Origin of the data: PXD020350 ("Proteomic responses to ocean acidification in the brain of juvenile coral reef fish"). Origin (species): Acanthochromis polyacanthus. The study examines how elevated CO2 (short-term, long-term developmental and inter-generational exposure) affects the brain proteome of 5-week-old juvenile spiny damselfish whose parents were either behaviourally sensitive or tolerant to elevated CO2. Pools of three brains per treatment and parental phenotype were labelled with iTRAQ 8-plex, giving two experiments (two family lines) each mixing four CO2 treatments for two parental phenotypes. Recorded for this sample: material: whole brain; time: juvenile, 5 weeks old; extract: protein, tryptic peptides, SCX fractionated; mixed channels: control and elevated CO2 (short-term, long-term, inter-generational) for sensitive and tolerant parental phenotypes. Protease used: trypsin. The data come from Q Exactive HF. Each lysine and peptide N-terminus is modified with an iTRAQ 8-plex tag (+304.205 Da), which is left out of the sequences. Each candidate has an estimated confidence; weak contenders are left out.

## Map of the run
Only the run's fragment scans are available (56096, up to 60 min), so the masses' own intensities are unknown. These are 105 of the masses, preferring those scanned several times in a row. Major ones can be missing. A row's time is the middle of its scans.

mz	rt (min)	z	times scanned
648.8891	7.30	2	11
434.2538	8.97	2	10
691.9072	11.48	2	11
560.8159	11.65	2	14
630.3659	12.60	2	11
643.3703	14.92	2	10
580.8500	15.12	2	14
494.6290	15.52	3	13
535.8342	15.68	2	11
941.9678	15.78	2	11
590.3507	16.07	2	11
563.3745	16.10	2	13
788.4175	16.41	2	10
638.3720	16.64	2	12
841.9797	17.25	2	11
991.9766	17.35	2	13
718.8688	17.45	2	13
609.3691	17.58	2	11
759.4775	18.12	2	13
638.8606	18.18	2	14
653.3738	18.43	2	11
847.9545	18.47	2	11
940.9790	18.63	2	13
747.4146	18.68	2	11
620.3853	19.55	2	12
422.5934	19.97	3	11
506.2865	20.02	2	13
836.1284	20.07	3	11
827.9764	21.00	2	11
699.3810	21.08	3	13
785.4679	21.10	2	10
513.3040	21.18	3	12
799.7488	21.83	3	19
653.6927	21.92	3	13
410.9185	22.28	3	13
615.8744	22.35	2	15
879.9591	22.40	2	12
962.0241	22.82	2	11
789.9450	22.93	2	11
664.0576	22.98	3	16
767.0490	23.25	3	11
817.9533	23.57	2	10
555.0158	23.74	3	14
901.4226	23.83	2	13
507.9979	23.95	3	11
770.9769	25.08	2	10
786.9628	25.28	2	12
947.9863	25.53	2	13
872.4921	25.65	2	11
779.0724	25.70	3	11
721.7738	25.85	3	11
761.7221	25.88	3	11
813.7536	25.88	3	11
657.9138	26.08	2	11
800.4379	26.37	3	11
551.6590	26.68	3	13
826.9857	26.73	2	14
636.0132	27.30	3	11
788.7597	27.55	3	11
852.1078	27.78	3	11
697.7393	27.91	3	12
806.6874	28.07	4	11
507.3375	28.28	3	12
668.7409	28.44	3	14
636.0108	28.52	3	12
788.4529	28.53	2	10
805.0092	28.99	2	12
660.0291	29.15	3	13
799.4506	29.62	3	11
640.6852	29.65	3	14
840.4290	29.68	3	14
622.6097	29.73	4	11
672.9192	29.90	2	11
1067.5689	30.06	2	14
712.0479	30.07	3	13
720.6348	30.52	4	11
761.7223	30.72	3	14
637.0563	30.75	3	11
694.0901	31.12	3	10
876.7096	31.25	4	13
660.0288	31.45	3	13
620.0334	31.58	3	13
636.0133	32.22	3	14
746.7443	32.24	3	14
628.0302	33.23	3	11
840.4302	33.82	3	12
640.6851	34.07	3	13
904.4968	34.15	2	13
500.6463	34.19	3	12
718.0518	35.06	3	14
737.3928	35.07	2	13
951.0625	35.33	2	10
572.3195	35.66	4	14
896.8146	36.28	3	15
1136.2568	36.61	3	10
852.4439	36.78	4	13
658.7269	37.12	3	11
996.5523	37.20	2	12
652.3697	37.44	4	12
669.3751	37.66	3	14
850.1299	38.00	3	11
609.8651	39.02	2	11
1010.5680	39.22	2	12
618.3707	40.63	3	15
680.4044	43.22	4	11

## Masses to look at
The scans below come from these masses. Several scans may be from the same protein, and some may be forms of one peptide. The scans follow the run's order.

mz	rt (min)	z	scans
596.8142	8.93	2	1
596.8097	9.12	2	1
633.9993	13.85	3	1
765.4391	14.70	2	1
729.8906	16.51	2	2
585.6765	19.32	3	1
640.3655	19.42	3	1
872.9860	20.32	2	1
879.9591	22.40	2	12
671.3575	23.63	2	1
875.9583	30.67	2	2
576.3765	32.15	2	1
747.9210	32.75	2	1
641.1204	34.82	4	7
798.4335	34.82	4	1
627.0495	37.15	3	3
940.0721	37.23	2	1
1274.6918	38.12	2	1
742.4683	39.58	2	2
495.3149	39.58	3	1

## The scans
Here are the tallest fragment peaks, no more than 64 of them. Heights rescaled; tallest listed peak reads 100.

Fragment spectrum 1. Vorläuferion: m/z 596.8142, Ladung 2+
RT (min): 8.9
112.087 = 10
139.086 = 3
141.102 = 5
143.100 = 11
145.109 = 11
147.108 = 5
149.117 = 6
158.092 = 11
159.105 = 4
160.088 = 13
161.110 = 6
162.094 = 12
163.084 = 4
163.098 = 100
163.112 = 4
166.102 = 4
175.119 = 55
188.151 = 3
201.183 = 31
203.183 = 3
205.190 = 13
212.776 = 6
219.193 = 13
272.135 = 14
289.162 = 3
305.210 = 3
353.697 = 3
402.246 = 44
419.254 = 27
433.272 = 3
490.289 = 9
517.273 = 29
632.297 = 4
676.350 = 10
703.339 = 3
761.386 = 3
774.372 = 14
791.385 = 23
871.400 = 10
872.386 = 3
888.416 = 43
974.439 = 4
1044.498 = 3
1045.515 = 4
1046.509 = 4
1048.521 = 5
First choice: NAADDINR [very strong]
Source protein: Sorting nexin 6 (A0A3Q1GM01)
Interpreted peaks:
175.119	y1
289.162	y2
402.246	y3
517.273	y4
632.297	y5
703.339	y6
774.372	y7
419.254	b1
490.289	b2
676.350	b4
791.385	b5
158.092	y1-NH3
272.135	y2-NH3
112.087	imm(R-NH3)
305.210	tag ion

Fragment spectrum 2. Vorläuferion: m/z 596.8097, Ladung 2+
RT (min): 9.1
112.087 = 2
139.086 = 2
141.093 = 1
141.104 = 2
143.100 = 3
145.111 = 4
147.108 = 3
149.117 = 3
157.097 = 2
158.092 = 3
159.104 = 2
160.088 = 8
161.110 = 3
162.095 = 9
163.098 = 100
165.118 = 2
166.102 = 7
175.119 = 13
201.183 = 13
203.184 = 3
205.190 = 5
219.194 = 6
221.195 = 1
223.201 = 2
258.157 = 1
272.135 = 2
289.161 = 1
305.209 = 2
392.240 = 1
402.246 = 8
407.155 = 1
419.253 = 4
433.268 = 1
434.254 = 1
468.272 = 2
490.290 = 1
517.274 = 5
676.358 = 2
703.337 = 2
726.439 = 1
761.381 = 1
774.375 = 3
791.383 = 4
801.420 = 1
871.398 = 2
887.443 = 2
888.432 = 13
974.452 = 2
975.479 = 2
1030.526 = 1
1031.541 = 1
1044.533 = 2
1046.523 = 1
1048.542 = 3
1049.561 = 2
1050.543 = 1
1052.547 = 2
The same precursor as scan 1 and at about the same time. Shared peaks include that scan's b4, b5, y1, y2, y3, y4, y6 and y7.
First choice: NAADDINR [strong]
Source protein: Sorting nexin 6 (A0A3Q1GM01)
Interpreted peaks:
175.119	y1
289.161	y2
402.246	y3
517.274	y4
703.337	y6
774.375	y7
419.253	b1
490.290	b2
676.358	b4
791.383	b5
158.092	y1-NH3
272.135	y2-NH3
887.443	b6-NH3
112.087	imm(R-NH3)

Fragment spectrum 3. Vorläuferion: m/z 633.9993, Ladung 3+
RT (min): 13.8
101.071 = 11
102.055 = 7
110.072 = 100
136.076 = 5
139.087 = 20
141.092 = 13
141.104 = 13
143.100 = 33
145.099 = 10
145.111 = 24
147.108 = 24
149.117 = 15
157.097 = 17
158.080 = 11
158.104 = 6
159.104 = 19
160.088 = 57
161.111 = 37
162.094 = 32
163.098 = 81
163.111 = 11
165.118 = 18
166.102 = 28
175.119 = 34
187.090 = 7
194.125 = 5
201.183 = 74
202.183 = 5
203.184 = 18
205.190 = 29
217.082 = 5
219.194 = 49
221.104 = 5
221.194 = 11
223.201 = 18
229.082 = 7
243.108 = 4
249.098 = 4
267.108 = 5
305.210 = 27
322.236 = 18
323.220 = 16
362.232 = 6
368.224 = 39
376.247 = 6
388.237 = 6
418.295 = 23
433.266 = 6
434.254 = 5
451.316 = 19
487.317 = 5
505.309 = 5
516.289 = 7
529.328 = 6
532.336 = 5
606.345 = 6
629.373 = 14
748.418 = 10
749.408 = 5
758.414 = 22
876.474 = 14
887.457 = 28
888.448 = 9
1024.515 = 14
First choice: ISENQHEELQNVR [very strong]
Source protein: Atlastin-1 (A0A3Q1GRJ4)
Interpreted peaks:
175.119	y1
516.289	y4
629.373	y5
758.414	y6
887.457	y7
1024.515	y8
418.295	b1
748.418	b4
876.474	b5
487.317	b2-H2O
101.071	imm(Q)
102.055	imm(E)
110.072	imm(H)
305.210	tag ion

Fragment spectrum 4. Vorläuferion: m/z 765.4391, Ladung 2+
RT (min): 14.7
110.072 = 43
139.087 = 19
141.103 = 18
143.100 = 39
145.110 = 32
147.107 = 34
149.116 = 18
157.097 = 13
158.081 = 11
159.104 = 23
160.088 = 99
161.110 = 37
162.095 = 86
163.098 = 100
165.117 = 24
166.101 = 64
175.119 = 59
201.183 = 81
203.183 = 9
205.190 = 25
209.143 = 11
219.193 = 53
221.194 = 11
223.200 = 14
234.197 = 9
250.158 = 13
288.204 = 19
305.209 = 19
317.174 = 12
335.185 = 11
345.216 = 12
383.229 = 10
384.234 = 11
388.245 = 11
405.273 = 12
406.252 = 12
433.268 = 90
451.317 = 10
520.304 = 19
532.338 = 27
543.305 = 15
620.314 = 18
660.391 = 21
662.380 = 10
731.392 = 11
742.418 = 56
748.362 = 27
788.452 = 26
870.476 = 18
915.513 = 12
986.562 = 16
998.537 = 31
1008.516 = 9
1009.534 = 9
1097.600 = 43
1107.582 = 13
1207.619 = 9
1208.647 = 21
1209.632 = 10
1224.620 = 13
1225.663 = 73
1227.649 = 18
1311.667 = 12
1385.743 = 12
First choice: QVQQPSAAQLR [very strong]
Source protein: Pre-mRNA-splicing regulator WTAP (A0A3Q1G1T2)
Interpreted peaks:
175.119	y1
288.204	y2
742.418	y7
870.476	y8
998.537	y9
1097.600	y10
433.268	b1
532.338	b2
660.391	b3
788.452	b4
1225.663	b9-NH3
405.273	a1
305.209	tag ion

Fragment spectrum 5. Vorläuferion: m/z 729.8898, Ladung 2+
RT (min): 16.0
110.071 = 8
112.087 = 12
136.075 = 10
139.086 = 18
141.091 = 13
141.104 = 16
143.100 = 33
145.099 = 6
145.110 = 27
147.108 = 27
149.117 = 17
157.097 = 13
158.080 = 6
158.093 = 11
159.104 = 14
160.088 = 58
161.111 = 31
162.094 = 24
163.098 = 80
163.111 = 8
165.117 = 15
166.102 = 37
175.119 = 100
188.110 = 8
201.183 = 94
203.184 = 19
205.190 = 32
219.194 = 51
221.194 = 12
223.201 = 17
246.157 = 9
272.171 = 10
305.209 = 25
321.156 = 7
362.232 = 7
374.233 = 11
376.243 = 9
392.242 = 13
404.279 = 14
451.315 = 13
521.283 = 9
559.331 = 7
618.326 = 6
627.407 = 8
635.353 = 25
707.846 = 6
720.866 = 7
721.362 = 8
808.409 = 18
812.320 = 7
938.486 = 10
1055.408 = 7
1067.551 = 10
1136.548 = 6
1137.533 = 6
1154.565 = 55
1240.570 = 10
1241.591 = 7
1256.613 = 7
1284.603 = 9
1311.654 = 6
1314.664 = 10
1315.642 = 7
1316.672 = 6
First choice: SETTTPSLYR [strong]
Source protein: Pre-mRNA-splicing regulator WTAP (A0A3Q1G1T2)
Interpreted peaks:
175.119	y1
635.353	y5
938.486	y8
1067.551	y9
392.242	b1
521.283	b2
158.093	y1-NH3
321.156	y2-NH3
618.326	y5-NH3
112.087	imm(R-NH3)
136.075	imm(Y)
305.209	tag ion

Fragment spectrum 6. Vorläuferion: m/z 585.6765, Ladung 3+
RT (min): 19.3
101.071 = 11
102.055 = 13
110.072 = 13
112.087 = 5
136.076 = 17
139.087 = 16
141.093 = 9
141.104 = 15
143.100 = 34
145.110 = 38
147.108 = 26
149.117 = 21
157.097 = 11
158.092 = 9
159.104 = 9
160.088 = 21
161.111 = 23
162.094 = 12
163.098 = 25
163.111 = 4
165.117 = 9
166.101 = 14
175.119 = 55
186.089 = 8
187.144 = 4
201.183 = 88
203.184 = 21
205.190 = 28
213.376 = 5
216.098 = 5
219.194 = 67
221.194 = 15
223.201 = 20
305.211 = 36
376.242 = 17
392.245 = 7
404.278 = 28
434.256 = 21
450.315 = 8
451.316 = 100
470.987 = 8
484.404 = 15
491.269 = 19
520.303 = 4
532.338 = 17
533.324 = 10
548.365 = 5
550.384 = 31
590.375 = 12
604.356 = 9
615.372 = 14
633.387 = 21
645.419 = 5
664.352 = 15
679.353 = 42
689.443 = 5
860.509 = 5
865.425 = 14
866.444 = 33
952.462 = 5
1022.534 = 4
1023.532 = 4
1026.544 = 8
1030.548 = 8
First choice: VQTINTDEVK [moderate]
Source protein: BTB (POZ) domain containing 17b (A0A3Q1EJJ4), if the peptide is right
Interpreted peaks:
451.316	y1
550.384	y2
404.278	b1
532.338	b2
633.387	b3
860.509	b5
615.372	b3-H2O
101.071	imm(Q)
102.055	imm(E)
305.211	tag ion

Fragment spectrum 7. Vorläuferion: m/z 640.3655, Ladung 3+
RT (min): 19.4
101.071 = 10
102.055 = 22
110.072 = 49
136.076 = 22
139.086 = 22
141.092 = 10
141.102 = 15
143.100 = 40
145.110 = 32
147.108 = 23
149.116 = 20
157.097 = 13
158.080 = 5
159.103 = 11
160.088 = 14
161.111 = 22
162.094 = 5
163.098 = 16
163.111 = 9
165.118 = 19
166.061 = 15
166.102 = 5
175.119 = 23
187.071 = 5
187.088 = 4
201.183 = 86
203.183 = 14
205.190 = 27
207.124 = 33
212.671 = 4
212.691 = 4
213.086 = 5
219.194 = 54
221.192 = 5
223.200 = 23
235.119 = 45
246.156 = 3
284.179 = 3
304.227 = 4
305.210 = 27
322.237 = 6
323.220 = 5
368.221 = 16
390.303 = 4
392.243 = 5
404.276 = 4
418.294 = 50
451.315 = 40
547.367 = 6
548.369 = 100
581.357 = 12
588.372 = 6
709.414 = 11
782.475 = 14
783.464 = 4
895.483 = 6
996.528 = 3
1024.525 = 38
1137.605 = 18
First choice: IYQGEELPHPK [very strong]
Source protein: Atlastin-1 (A0A3Q1GRJ4)
Interpreted peaks:
451.315	y1
548.369	y2
782.475	y4
418.294	b1
581.357	b2
709.414	b3
895.483	b5
1024.525	b6
1137.605	b7
390.303	a1
996.528	a6
101.071	imm(Q)
102.055	imm(E)
110.072	imm(H)
136.076	imm(Y)
305.210	tag ion

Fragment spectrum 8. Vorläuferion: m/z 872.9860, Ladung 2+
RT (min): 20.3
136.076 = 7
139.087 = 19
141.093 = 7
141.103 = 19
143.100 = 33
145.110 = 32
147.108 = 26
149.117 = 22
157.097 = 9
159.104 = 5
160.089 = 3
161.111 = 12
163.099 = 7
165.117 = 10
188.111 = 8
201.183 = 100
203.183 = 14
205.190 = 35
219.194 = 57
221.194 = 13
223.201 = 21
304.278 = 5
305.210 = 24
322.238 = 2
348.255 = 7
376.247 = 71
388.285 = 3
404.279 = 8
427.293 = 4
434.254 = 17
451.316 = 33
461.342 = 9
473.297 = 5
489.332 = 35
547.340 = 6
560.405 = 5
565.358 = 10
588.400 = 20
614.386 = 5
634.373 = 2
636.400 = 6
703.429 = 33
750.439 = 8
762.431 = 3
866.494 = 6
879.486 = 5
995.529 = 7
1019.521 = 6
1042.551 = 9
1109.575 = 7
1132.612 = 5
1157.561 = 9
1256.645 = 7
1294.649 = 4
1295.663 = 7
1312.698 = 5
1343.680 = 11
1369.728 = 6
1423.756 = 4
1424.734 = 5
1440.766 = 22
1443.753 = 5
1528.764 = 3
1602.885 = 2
First choice: ALVDYENANK [very strong]
Source protein: Sorting nexin 6 (A0A3Q1GM01)
Interpreted peaks:
451.316	y1
565.358	y2
636.400	y3
750.439	y4
879.486	y5
1042.551	y6
1157.561	y7
1256.645	y8
1369.728	y9
376.247	b1
489.332	b2
588.400	b3
703.429	b4
866.494	b5
995.529	b6
1109.575	b7
1294.649	b9
348.255	a1
461.342	a2
560.405	a3
136.076	imm(Y)
305.210	tag ion
1295.663	b9 iso1

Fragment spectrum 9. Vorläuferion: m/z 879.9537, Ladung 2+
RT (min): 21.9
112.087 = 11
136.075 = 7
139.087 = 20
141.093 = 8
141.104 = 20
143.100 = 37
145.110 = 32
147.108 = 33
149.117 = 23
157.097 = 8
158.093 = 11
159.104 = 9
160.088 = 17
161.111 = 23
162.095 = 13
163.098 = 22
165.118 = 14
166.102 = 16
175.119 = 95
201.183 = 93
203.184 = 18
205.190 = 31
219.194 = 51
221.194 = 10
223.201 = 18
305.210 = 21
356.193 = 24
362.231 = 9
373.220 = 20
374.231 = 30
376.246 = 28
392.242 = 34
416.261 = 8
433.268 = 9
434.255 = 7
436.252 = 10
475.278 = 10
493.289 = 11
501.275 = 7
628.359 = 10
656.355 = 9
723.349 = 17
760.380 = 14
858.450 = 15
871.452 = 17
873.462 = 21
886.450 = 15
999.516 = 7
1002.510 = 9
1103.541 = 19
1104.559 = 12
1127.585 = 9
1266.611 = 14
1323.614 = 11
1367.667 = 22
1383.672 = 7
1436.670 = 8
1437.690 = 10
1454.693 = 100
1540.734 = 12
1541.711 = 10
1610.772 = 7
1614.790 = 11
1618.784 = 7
First choice: STYTELGAMQPTR [very strong]
Source protein: BTB (POZ) domain containing 17b (A0A3Q1EJJ4)
Interpreted peaks:
175.119	y1
373.220	y3
501.275	y4
760.380	y7
873.462	y8
1002.510	y9
1103.541	y10
1266.611	y11
1367.667	y12
392.242	b1
493.289	b2
656.355	b3
886.450	b5
999.516	b6
1127.585	b8
158.093	y1-NH3
356.193	y3-NH3
475.278	b2-H2O
628.359	a3
858.450	a5
871.452	precursor-NH3 2+
112.087	imm(R-NH3)
136.075	imm(Y)
305.210	tag ion

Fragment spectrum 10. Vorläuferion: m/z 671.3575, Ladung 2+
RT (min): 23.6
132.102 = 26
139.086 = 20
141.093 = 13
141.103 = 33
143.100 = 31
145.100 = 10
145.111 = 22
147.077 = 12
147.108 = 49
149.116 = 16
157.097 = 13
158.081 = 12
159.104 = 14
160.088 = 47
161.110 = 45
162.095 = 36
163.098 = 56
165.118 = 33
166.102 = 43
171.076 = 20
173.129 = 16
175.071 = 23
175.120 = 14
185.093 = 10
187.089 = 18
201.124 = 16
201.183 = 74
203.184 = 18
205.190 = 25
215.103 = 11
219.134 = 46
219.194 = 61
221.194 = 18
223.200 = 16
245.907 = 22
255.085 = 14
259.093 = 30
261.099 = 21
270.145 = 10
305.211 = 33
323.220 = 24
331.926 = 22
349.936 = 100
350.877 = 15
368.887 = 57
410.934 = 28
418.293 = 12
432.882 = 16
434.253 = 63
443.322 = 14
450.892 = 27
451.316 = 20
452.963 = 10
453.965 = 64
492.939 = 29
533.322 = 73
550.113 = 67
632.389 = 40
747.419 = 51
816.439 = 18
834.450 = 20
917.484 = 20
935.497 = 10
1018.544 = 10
First choice: EVVDSTTSSL [very strong]
Source protein: Metabotropic glutamate receptor 2 (A0A3Q1EJR4)
Interpreted peaks:
132.102	y1
219.134	y2
434.253	b1
533.322	b2
632.389	b3
747.419	b4
834.450	b5
935.497	b6
201.124	y2-H2O
816.439	b5-H2O
917.484	b6-H2O
1018.544	b7-H2O
305.211	tag ion

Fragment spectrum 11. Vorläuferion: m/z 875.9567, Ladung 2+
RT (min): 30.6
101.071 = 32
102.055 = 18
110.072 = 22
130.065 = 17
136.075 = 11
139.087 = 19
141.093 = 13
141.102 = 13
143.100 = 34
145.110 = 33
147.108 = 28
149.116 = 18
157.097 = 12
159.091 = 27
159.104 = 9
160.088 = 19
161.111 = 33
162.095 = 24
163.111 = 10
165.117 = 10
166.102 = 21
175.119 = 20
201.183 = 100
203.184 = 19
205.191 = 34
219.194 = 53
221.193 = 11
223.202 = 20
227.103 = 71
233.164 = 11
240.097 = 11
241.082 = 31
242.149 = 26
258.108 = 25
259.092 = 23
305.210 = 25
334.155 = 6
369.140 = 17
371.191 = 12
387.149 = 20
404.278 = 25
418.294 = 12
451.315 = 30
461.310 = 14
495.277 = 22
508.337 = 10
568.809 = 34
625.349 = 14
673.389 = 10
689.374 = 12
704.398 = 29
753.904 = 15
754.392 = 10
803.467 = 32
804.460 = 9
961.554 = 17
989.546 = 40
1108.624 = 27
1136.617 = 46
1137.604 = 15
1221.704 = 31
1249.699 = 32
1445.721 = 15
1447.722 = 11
First choice: no confident match

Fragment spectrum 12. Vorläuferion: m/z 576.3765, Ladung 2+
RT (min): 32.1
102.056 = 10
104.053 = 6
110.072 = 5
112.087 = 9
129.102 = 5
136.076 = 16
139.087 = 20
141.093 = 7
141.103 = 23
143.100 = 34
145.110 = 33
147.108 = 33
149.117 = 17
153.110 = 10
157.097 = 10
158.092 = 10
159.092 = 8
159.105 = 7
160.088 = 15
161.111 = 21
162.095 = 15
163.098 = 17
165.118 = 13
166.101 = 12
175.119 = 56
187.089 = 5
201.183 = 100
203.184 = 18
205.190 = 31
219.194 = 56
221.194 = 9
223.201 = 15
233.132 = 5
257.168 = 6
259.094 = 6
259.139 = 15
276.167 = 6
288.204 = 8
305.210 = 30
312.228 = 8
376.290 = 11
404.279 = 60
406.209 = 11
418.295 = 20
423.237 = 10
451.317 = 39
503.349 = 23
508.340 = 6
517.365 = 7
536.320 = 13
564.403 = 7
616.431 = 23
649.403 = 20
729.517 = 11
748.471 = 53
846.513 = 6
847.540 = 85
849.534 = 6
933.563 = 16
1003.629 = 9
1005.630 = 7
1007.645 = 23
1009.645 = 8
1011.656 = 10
First choice: VVILFTR [very strong]
Source protein: Metabotropic glutamate receptor 2 (A0A3Q1EJR4)
Interpreted peaks:
175.119	y1
276.167	y2
423.237	y3
536.320	y4
649.403	y5
748.471	y6
404.279	b1
503.349	b2
616.431	b3
729.517	b4
158.092	y1-NH3
259.139	y2-NH3
406.209	y3-NH3
376.290	a1
112.087	imm(R-NH3)
305.210	tag ion

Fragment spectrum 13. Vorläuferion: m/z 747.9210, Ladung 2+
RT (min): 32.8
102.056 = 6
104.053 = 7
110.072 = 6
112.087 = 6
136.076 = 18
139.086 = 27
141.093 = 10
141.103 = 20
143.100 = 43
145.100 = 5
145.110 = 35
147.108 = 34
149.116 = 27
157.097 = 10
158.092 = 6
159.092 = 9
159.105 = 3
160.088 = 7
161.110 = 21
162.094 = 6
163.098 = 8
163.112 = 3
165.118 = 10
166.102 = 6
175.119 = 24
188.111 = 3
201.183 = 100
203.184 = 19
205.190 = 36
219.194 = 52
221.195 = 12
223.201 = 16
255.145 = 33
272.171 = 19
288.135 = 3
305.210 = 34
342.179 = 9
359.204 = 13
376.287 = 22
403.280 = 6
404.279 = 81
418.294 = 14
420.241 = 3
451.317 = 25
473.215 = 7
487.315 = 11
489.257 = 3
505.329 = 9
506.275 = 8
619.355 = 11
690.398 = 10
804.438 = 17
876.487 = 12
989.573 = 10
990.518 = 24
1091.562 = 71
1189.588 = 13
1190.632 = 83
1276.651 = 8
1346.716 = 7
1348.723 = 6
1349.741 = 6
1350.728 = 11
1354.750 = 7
First choice: VTWNALFSPR [very strong]
Source protein: BTB (POZ) domain containing 17b (A0A3Q1EJJ4)
Interpreted peaks:
175.119	y1
272.171	y2
359.204	y3
506.275	y4
619.355	y5
690.398	y6
804.438	y7
990.518	y8
1091.562	y9
404.279	b1
505.329	b2
876.487	b5
989.573	b6
158.092	y1-NH3
255.145	y2-NH3
342.179	y3-NH3
487.315	b2-H2O
376.287	a1
473.215	int(TWNA)
112.087	imm(R-NH3)
159.092	imm(W)
305.210	tag ion

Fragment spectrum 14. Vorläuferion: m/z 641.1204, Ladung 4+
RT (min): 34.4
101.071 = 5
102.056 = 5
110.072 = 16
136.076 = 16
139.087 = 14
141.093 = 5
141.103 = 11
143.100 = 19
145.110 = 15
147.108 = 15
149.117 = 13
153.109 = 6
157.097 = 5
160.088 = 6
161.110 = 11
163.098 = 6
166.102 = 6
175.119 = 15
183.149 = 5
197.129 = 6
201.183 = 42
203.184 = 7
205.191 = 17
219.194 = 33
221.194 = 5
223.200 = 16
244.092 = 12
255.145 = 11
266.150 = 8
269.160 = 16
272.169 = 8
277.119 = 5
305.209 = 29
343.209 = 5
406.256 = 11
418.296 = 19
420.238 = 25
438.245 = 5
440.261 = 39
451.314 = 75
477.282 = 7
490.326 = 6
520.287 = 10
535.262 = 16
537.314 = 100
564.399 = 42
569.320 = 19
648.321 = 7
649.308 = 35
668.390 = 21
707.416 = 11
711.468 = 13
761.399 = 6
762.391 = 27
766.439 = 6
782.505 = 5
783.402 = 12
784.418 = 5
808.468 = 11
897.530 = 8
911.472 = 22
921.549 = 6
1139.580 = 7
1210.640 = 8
First choice: no peptide assigned
Several fragments fit a peptide of similar m/z: TYVDQLDAFLK/3 at m/z 641.03, with y2 564.399, b2 569.320, b3 668.390, y3 711.468, y4 782.505, y5 897.530, b5 911.472

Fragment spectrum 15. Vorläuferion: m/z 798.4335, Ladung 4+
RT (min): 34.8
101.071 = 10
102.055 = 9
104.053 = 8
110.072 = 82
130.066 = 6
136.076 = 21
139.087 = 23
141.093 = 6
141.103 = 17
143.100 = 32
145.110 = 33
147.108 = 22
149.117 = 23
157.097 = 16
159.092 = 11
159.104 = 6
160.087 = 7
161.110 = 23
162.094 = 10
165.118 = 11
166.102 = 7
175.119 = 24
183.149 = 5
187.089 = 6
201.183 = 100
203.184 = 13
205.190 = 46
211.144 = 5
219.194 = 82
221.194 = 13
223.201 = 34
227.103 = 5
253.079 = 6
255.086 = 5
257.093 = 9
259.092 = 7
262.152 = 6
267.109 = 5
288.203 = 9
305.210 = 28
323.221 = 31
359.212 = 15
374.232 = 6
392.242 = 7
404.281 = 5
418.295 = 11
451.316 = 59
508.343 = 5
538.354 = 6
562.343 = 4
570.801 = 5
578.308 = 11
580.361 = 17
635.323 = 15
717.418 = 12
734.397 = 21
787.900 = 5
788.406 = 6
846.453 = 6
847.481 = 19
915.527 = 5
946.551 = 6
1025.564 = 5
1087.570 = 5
First choice: SADGVLVAGVKDVDDFFEHEK at M+1 [very strong]
Source protein: Sorting nexin 6 (A0A3Q1GM01)
Interpreted peaks:
451.316	y1
580.361	y2
717.418	y3
359.212	y3 2+
846.453	y4
570.801	y6 2+
392.242	b1
578.308	b3
635.323	b4
734.397	b5
847.481	b6
946.551	b7
1025.564	b15 2+
562.343	y2-H2O
102.055	imm(E)
110.072	imm(H)
305.210	tag ion

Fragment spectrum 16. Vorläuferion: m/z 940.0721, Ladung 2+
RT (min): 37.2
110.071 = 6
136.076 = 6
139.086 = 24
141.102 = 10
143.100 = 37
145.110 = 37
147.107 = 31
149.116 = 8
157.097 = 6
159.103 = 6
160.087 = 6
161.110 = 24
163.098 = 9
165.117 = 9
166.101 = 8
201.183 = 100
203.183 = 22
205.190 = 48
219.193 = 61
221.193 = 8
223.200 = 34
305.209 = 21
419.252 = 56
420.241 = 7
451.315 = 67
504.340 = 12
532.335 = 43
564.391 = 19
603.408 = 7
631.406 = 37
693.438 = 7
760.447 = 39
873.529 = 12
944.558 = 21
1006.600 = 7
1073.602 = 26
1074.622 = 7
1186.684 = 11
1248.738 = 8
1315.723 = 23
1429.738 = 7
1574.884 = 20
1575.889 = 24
First choice: NLVELAELELK [very strong]
Source protein: Sorting nexin 6 (A0A3Q1GM01)
Interpreted peaks:
451.315	y1
564.391	y2
693.438	y3
1006.600	y6
1248.738	y8
419.252	b1
532.335	b2
631.406	b3
760.447	b4
873.529	b5
944.558	b6
1073.602	b7
1186.684	b8
1315.723	b9
504.340	a2
603.408	a3
305.209	tag ion

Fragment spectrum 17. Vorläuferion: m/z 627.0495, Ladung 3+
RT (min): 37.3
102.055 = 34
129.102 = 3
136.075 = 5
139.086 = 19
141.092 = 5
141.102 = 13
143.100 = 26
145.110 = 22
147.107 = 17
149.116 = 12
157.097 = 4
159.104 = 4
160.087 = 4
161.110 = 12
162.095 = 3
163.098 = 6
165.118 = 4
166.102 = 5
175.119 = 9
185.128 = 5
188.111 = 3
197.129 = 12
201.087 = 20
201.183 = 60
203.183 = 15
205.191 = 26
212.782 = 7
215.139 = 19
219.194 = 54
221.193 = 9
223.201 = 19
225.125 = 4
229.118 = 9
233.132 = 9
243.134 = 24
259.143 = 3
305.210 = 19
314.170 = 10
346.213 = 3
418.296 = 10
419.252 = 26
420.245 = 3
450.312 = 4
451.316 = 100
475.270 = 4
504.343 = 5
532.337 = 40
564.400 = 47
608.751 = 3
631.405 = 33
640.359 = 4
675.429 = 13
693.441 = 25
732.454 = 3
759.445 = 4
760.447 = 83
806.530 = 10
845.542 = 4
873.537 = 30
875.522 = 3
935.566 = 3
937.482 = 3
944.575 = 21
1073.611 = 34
Same neutral mass as scan 16, at another charge and at about the same time. Shared peaks include scan 16's b3, b4, b5, b6, b7, y1, y2 and y3.
First choice: NLVELAELELK [very strong]
Source protein: Sorting nexin 6 (A0A3Q1GM01)
Interpreted peaks:
451.316	y1
564.400	y2
693.441	y3
806.530	y4
935.566	y5
419.252	b1
532.337	b2
631.405	b3
760.447	b4
873.537	b5
944.575	b6
1073.611	b7
675.429	y3-H2O
504.343	a2
732.454	a4
845.542	a5
185.128	int(LA)
201.087	int(AE)
215.139	int(EL-CO)
225.125	int(EL-H2O)
229.118	int(VE)
243.134	int(EL)
314.170	int(ELA)
102.055	imm(E)
305.210	tag ion

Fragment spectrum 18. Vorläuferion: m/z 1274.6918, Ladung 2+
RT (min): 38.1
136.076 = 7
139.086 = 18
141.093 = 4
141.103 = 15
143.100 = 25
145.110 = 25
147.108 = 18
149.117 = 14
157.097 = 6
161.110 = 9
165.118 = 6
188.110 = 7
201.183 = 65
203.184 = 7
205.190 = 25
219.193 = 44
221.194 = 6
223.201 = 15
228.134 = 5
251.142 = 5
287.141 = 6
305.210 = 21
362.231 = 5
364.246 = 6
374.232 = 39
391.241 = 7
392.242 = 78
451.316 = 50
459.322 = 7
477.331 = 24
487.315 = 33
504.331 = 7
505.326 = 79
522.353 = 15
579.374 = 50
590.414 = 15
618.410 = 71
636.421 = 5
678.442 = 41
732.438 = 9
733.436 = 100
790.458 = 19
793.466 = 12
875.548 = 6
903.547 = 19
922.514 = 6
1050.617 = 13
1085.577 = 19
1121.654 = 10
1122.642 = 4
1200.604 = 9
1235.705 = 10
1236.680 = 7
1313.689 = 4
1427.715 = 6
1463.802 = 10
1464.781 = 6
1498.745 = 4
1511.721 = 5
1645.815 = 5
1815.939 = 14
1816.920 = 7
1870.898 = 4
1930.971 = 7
First choice: SIINGIFANLDYEDVGAK at M+1 [strong]
Source protein: Hemoglobin beta embryonic-2 (A0A3Q1EXF3) (or a close relative)
Interpreted peaks:
451.316	y1
522.353	y2
579.374	y3
678.442	y4
793.466	y5
922.514	y6
1085.577	y7
1200.604	y8
1313.689	y9
1427.715	y10
1498.745	y11
1645.815	y12
1815.939	y14
392.242	b1
505.326	b2
618.410	b3
487.315	b2-H2O
364.246	a1
477.331	a2
590.414	a3
157.097	int(VG)
228.134	int(IN)
136.076	imm(Y)
305.210	tag ion

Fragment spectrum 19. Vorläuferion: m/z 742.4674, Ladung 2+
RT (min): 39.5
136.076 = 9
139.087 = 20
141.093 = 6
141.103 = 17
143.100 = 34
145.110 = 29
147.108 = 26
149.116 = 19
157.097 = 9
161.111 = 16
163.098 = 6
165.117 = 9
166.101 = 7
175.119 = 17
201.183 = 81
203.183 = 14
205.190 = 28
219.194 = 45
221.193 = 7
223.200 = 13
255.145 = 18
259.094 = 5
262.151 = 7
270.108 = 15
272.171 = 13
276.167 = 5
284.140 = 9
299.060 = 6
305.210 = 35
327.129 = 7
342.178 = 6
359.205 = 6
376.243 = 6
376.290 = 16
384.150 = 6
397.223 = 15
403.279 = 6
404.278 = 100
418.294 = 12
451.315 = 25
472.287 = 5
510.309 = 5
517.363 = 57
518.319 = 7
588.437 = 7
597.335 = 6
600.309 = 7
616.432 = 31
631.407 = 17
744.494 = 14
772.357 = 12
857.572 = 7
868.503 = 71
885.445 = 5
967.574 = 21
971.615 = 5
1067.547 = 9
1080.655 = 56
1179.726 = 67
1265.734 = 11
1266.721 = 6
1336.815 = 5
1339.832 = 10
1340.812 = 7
First choice: VLVPWLLSPR [very strong]
Source protein: Atlastin-1 (A0A3Q1GRJ4)
Interpreted peaks:
175.119	y1
272.171	y2
359.205	y3
472.287	y4
868.503	y7
967.574	y8
1080.655	y9
404.278	b1
517.363	b2
616.432	b3
255.145	y2-NH3
342.178	y3-NH3
376.290	a1
588.437	a3
397.223	int(PWL)
510.309	int(PWLL)
597.335	int(PWLLS)
305.210	tag ion

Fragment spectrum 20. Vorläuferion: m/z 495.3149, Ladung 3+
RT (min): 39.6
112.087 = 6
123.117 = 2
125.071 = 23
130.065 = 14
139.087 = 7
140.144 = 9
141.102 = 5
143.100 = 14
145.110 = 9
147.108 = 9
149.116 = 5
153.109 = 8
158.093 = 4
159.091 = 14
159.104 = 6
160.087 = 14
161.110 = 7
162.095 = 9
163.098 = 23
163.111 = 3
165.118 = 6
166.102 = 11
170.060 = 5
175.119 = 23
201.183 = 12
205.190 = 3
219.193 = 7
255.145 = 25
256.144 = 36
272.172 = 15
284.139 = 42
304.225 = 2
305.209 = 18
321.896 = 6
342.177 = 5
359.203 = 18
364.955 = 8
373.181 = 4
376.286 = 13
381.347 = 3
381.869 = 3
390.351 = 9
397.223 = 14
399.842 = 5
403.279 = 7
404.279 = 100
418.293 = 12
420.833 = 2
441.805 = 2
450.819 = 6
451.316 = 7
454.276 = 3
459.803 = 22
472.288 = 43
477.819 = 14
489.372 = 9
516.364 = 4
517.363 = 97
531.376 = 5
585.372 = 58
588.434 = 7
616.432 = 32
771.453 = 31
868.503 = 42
The same neutral mass as scan 19, at another charge and at about the same time. The peaks in common include scan 19's b1, b2, b3, y1, y2, y3, y4 and y7.
First choice: VLVPWLLSPR [very strong]
Source protein: Atlastin-1 (A0A3Q1GRJ4)
Interpreted peaks:
175.119	y1
272.172	y2
359.203	y3
472.288	y4
585.372	y5
771.453	y6
868.503	y7
404.279	b1
517.363	b2
616.432	b3
158.093	y1-NH3
255.145	y2-NH3
342.177	y3-NH3
454.276	y4-H2O
376.286	a1
489.372	a2
588.434	a3
256.144	int(PW-CO)
284.139	int(PW)
397.223	int(PWL)
112.087	imm(R-NH3)
159.091	imm(W)

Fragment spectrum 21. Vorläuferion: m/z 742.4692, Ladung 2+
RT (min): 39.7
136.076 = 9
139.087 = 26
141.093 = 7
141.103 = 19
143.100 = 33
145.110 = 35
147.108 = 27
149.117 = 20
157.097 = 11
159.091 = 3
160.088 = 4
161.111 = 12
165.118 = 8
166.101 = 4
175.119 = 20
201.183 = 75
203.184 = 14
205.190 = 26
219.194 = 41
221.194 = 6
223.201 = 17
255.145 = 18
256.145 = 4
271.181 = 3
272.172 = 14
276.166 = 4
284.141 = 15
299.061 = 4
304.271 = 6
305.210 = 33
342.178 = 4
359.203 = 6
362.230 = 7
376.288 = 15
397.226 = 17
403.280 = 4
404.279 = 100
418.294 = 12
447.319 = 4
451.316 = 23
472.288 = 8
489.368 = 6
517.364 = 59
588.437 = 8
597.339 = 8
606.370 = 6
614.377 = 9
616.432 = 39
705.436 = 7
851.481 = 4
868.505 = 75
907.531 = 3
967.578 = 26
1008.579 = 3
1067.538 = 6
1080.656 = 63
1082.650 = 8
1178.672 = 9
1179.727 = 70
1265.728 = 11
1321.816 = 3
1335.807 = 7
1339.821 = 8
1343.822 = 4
The same neutral mass as scan 20, at another charge and at about the same time. The peaks in common include that scan's b1, b2, b3, y1, y2, y3, y4 and y7.
First choice: VLVPWLLSPR [very strong]
Source protein: Atlastin-1 (A0A3Q1GRJ4)
Interpreted peaks:
175.119	y1
272.172	y2
359.203	y3
472.288	y4
868.505	y7
967.578	y8
1080.656	y9
404.279	b1
517.364	b2
616.432	b3
255.145	y2-NH3
342.178	y3-NH3
851.481	y7-NH3
376.288	a1
489.368	a2
588.437	a3
256.145	int(PW-CO)
284.141	int(PW)
397.226	int(PWL)
597.339	int(PWLLS)
159.091	imm(W)
305.210	tag ion

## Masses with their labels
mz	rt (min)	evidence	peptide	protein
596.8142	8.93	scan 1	NAADDINR	Sorting nexin 6 (A0A3Q1GM01)
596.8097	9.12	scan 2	NAADDINR	Sorting nexin 6 (A0A3Q1GM01)
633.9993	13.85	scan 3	ISENQHEELQNVR	Atlastin-1 (A0A3Q1GRJ4)
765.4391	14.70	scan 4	QVQQPSAAQLR	Pre-mRNA-splicing regulator WTAP (A0A3Q1G1T2)
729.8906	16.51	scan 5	SETTTPSLYR	Pre-mRNA-splicing regulator WTAP (A0A3Q1G1T2)
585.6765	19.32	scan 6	VQTINTDEVK (uncertain)	BTB (POZ) domain containing 17b (A0A3Q1EJJ4), if the peptide is right
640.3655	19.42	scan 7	IYQGEELPHPK	Atlastin-1 (A0A3Q1GRJ4)
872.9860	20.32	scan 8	ALVDYENANK	Sorting nexin 6 (A0A3Q1GM01)
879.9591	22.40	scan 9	STYTELGAMQPTR	BTB (POZ) domain containing 17b (A0A3Q1EJJ4)
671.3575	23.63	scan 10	EVVDSTTSSL	Metabotropic glutamate receptor 2 (A0A3Q1EJR4)
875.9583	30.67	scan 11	unknown	-
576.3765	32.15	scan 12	VVILFTR	Metabotropic glutamate receptor 2 (A0A3Q1EJR4)
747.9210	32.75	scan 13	VTWNALFSPR	BTB (POZ) domain containing 17b (A0A3Q1EJJ4)
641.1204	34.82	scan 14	unknown	-
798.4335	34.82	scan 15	SADGVLVAGVKDVDDFFEHEK at M+1	Sorting nexin 6 (A0A3Q1GM01)
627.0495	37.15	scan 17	NLVELAELELK	Sorting nexin 6 (A0A3Q1GM01)
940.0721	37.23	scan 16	NLVELAELELK	Sorting nexin 6 (A0A3Q1GM01)
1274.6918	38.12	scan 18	SIINGIFANLDYEDVGAK at M+1	Hemoglobin beta embryonic-2 (A0A3Q1EXF3) (or a close relative)
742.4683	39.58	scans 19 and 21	VLVPWLLSPR	Atlastin-1 (A0A3Q1GRJ4)
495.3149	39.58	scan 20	VLVPWLLSPR	Atlastin-1 (A0A3Q1GRJ4)

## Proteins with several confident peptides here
- Scans 1, 2, 8, 15, 16 and 17: 4 peptides of Sorting nexin 6 (A0A3Q1GM01). These scans cover residues 78-98, 124-131, 200-209 and 260-270 of its 290 residues.
- Scans 3, 7, 19, 20 and 21: 3 peptides of Atlastin-1 (A0A3Q1GRJ4). These scans cover residues 243-255, 300-309 and 336-346 of its 560 residues.
- Scans 4 and 5: 2 peptides of Pre-mRNA-splicing regulator WTAP (A0A3Q1G1T2). These scans cover residues 109-119 and 304-313 of its 429 residues.
- Scans 9 and 13: 2 peptides of BTB (POZ) domain containing 17b (A0A3Q1EJJ4). These scans cover residues 362-371 and 379-391 of its 484 residues. Scan 6 may belong here too.
- Scans 10 and 12: 2 peptides of Metabotropic glutamate receptor 2 (A0A3Q1EJR4). These scans cover residues 291-297 and 884-893 of its 893 residues.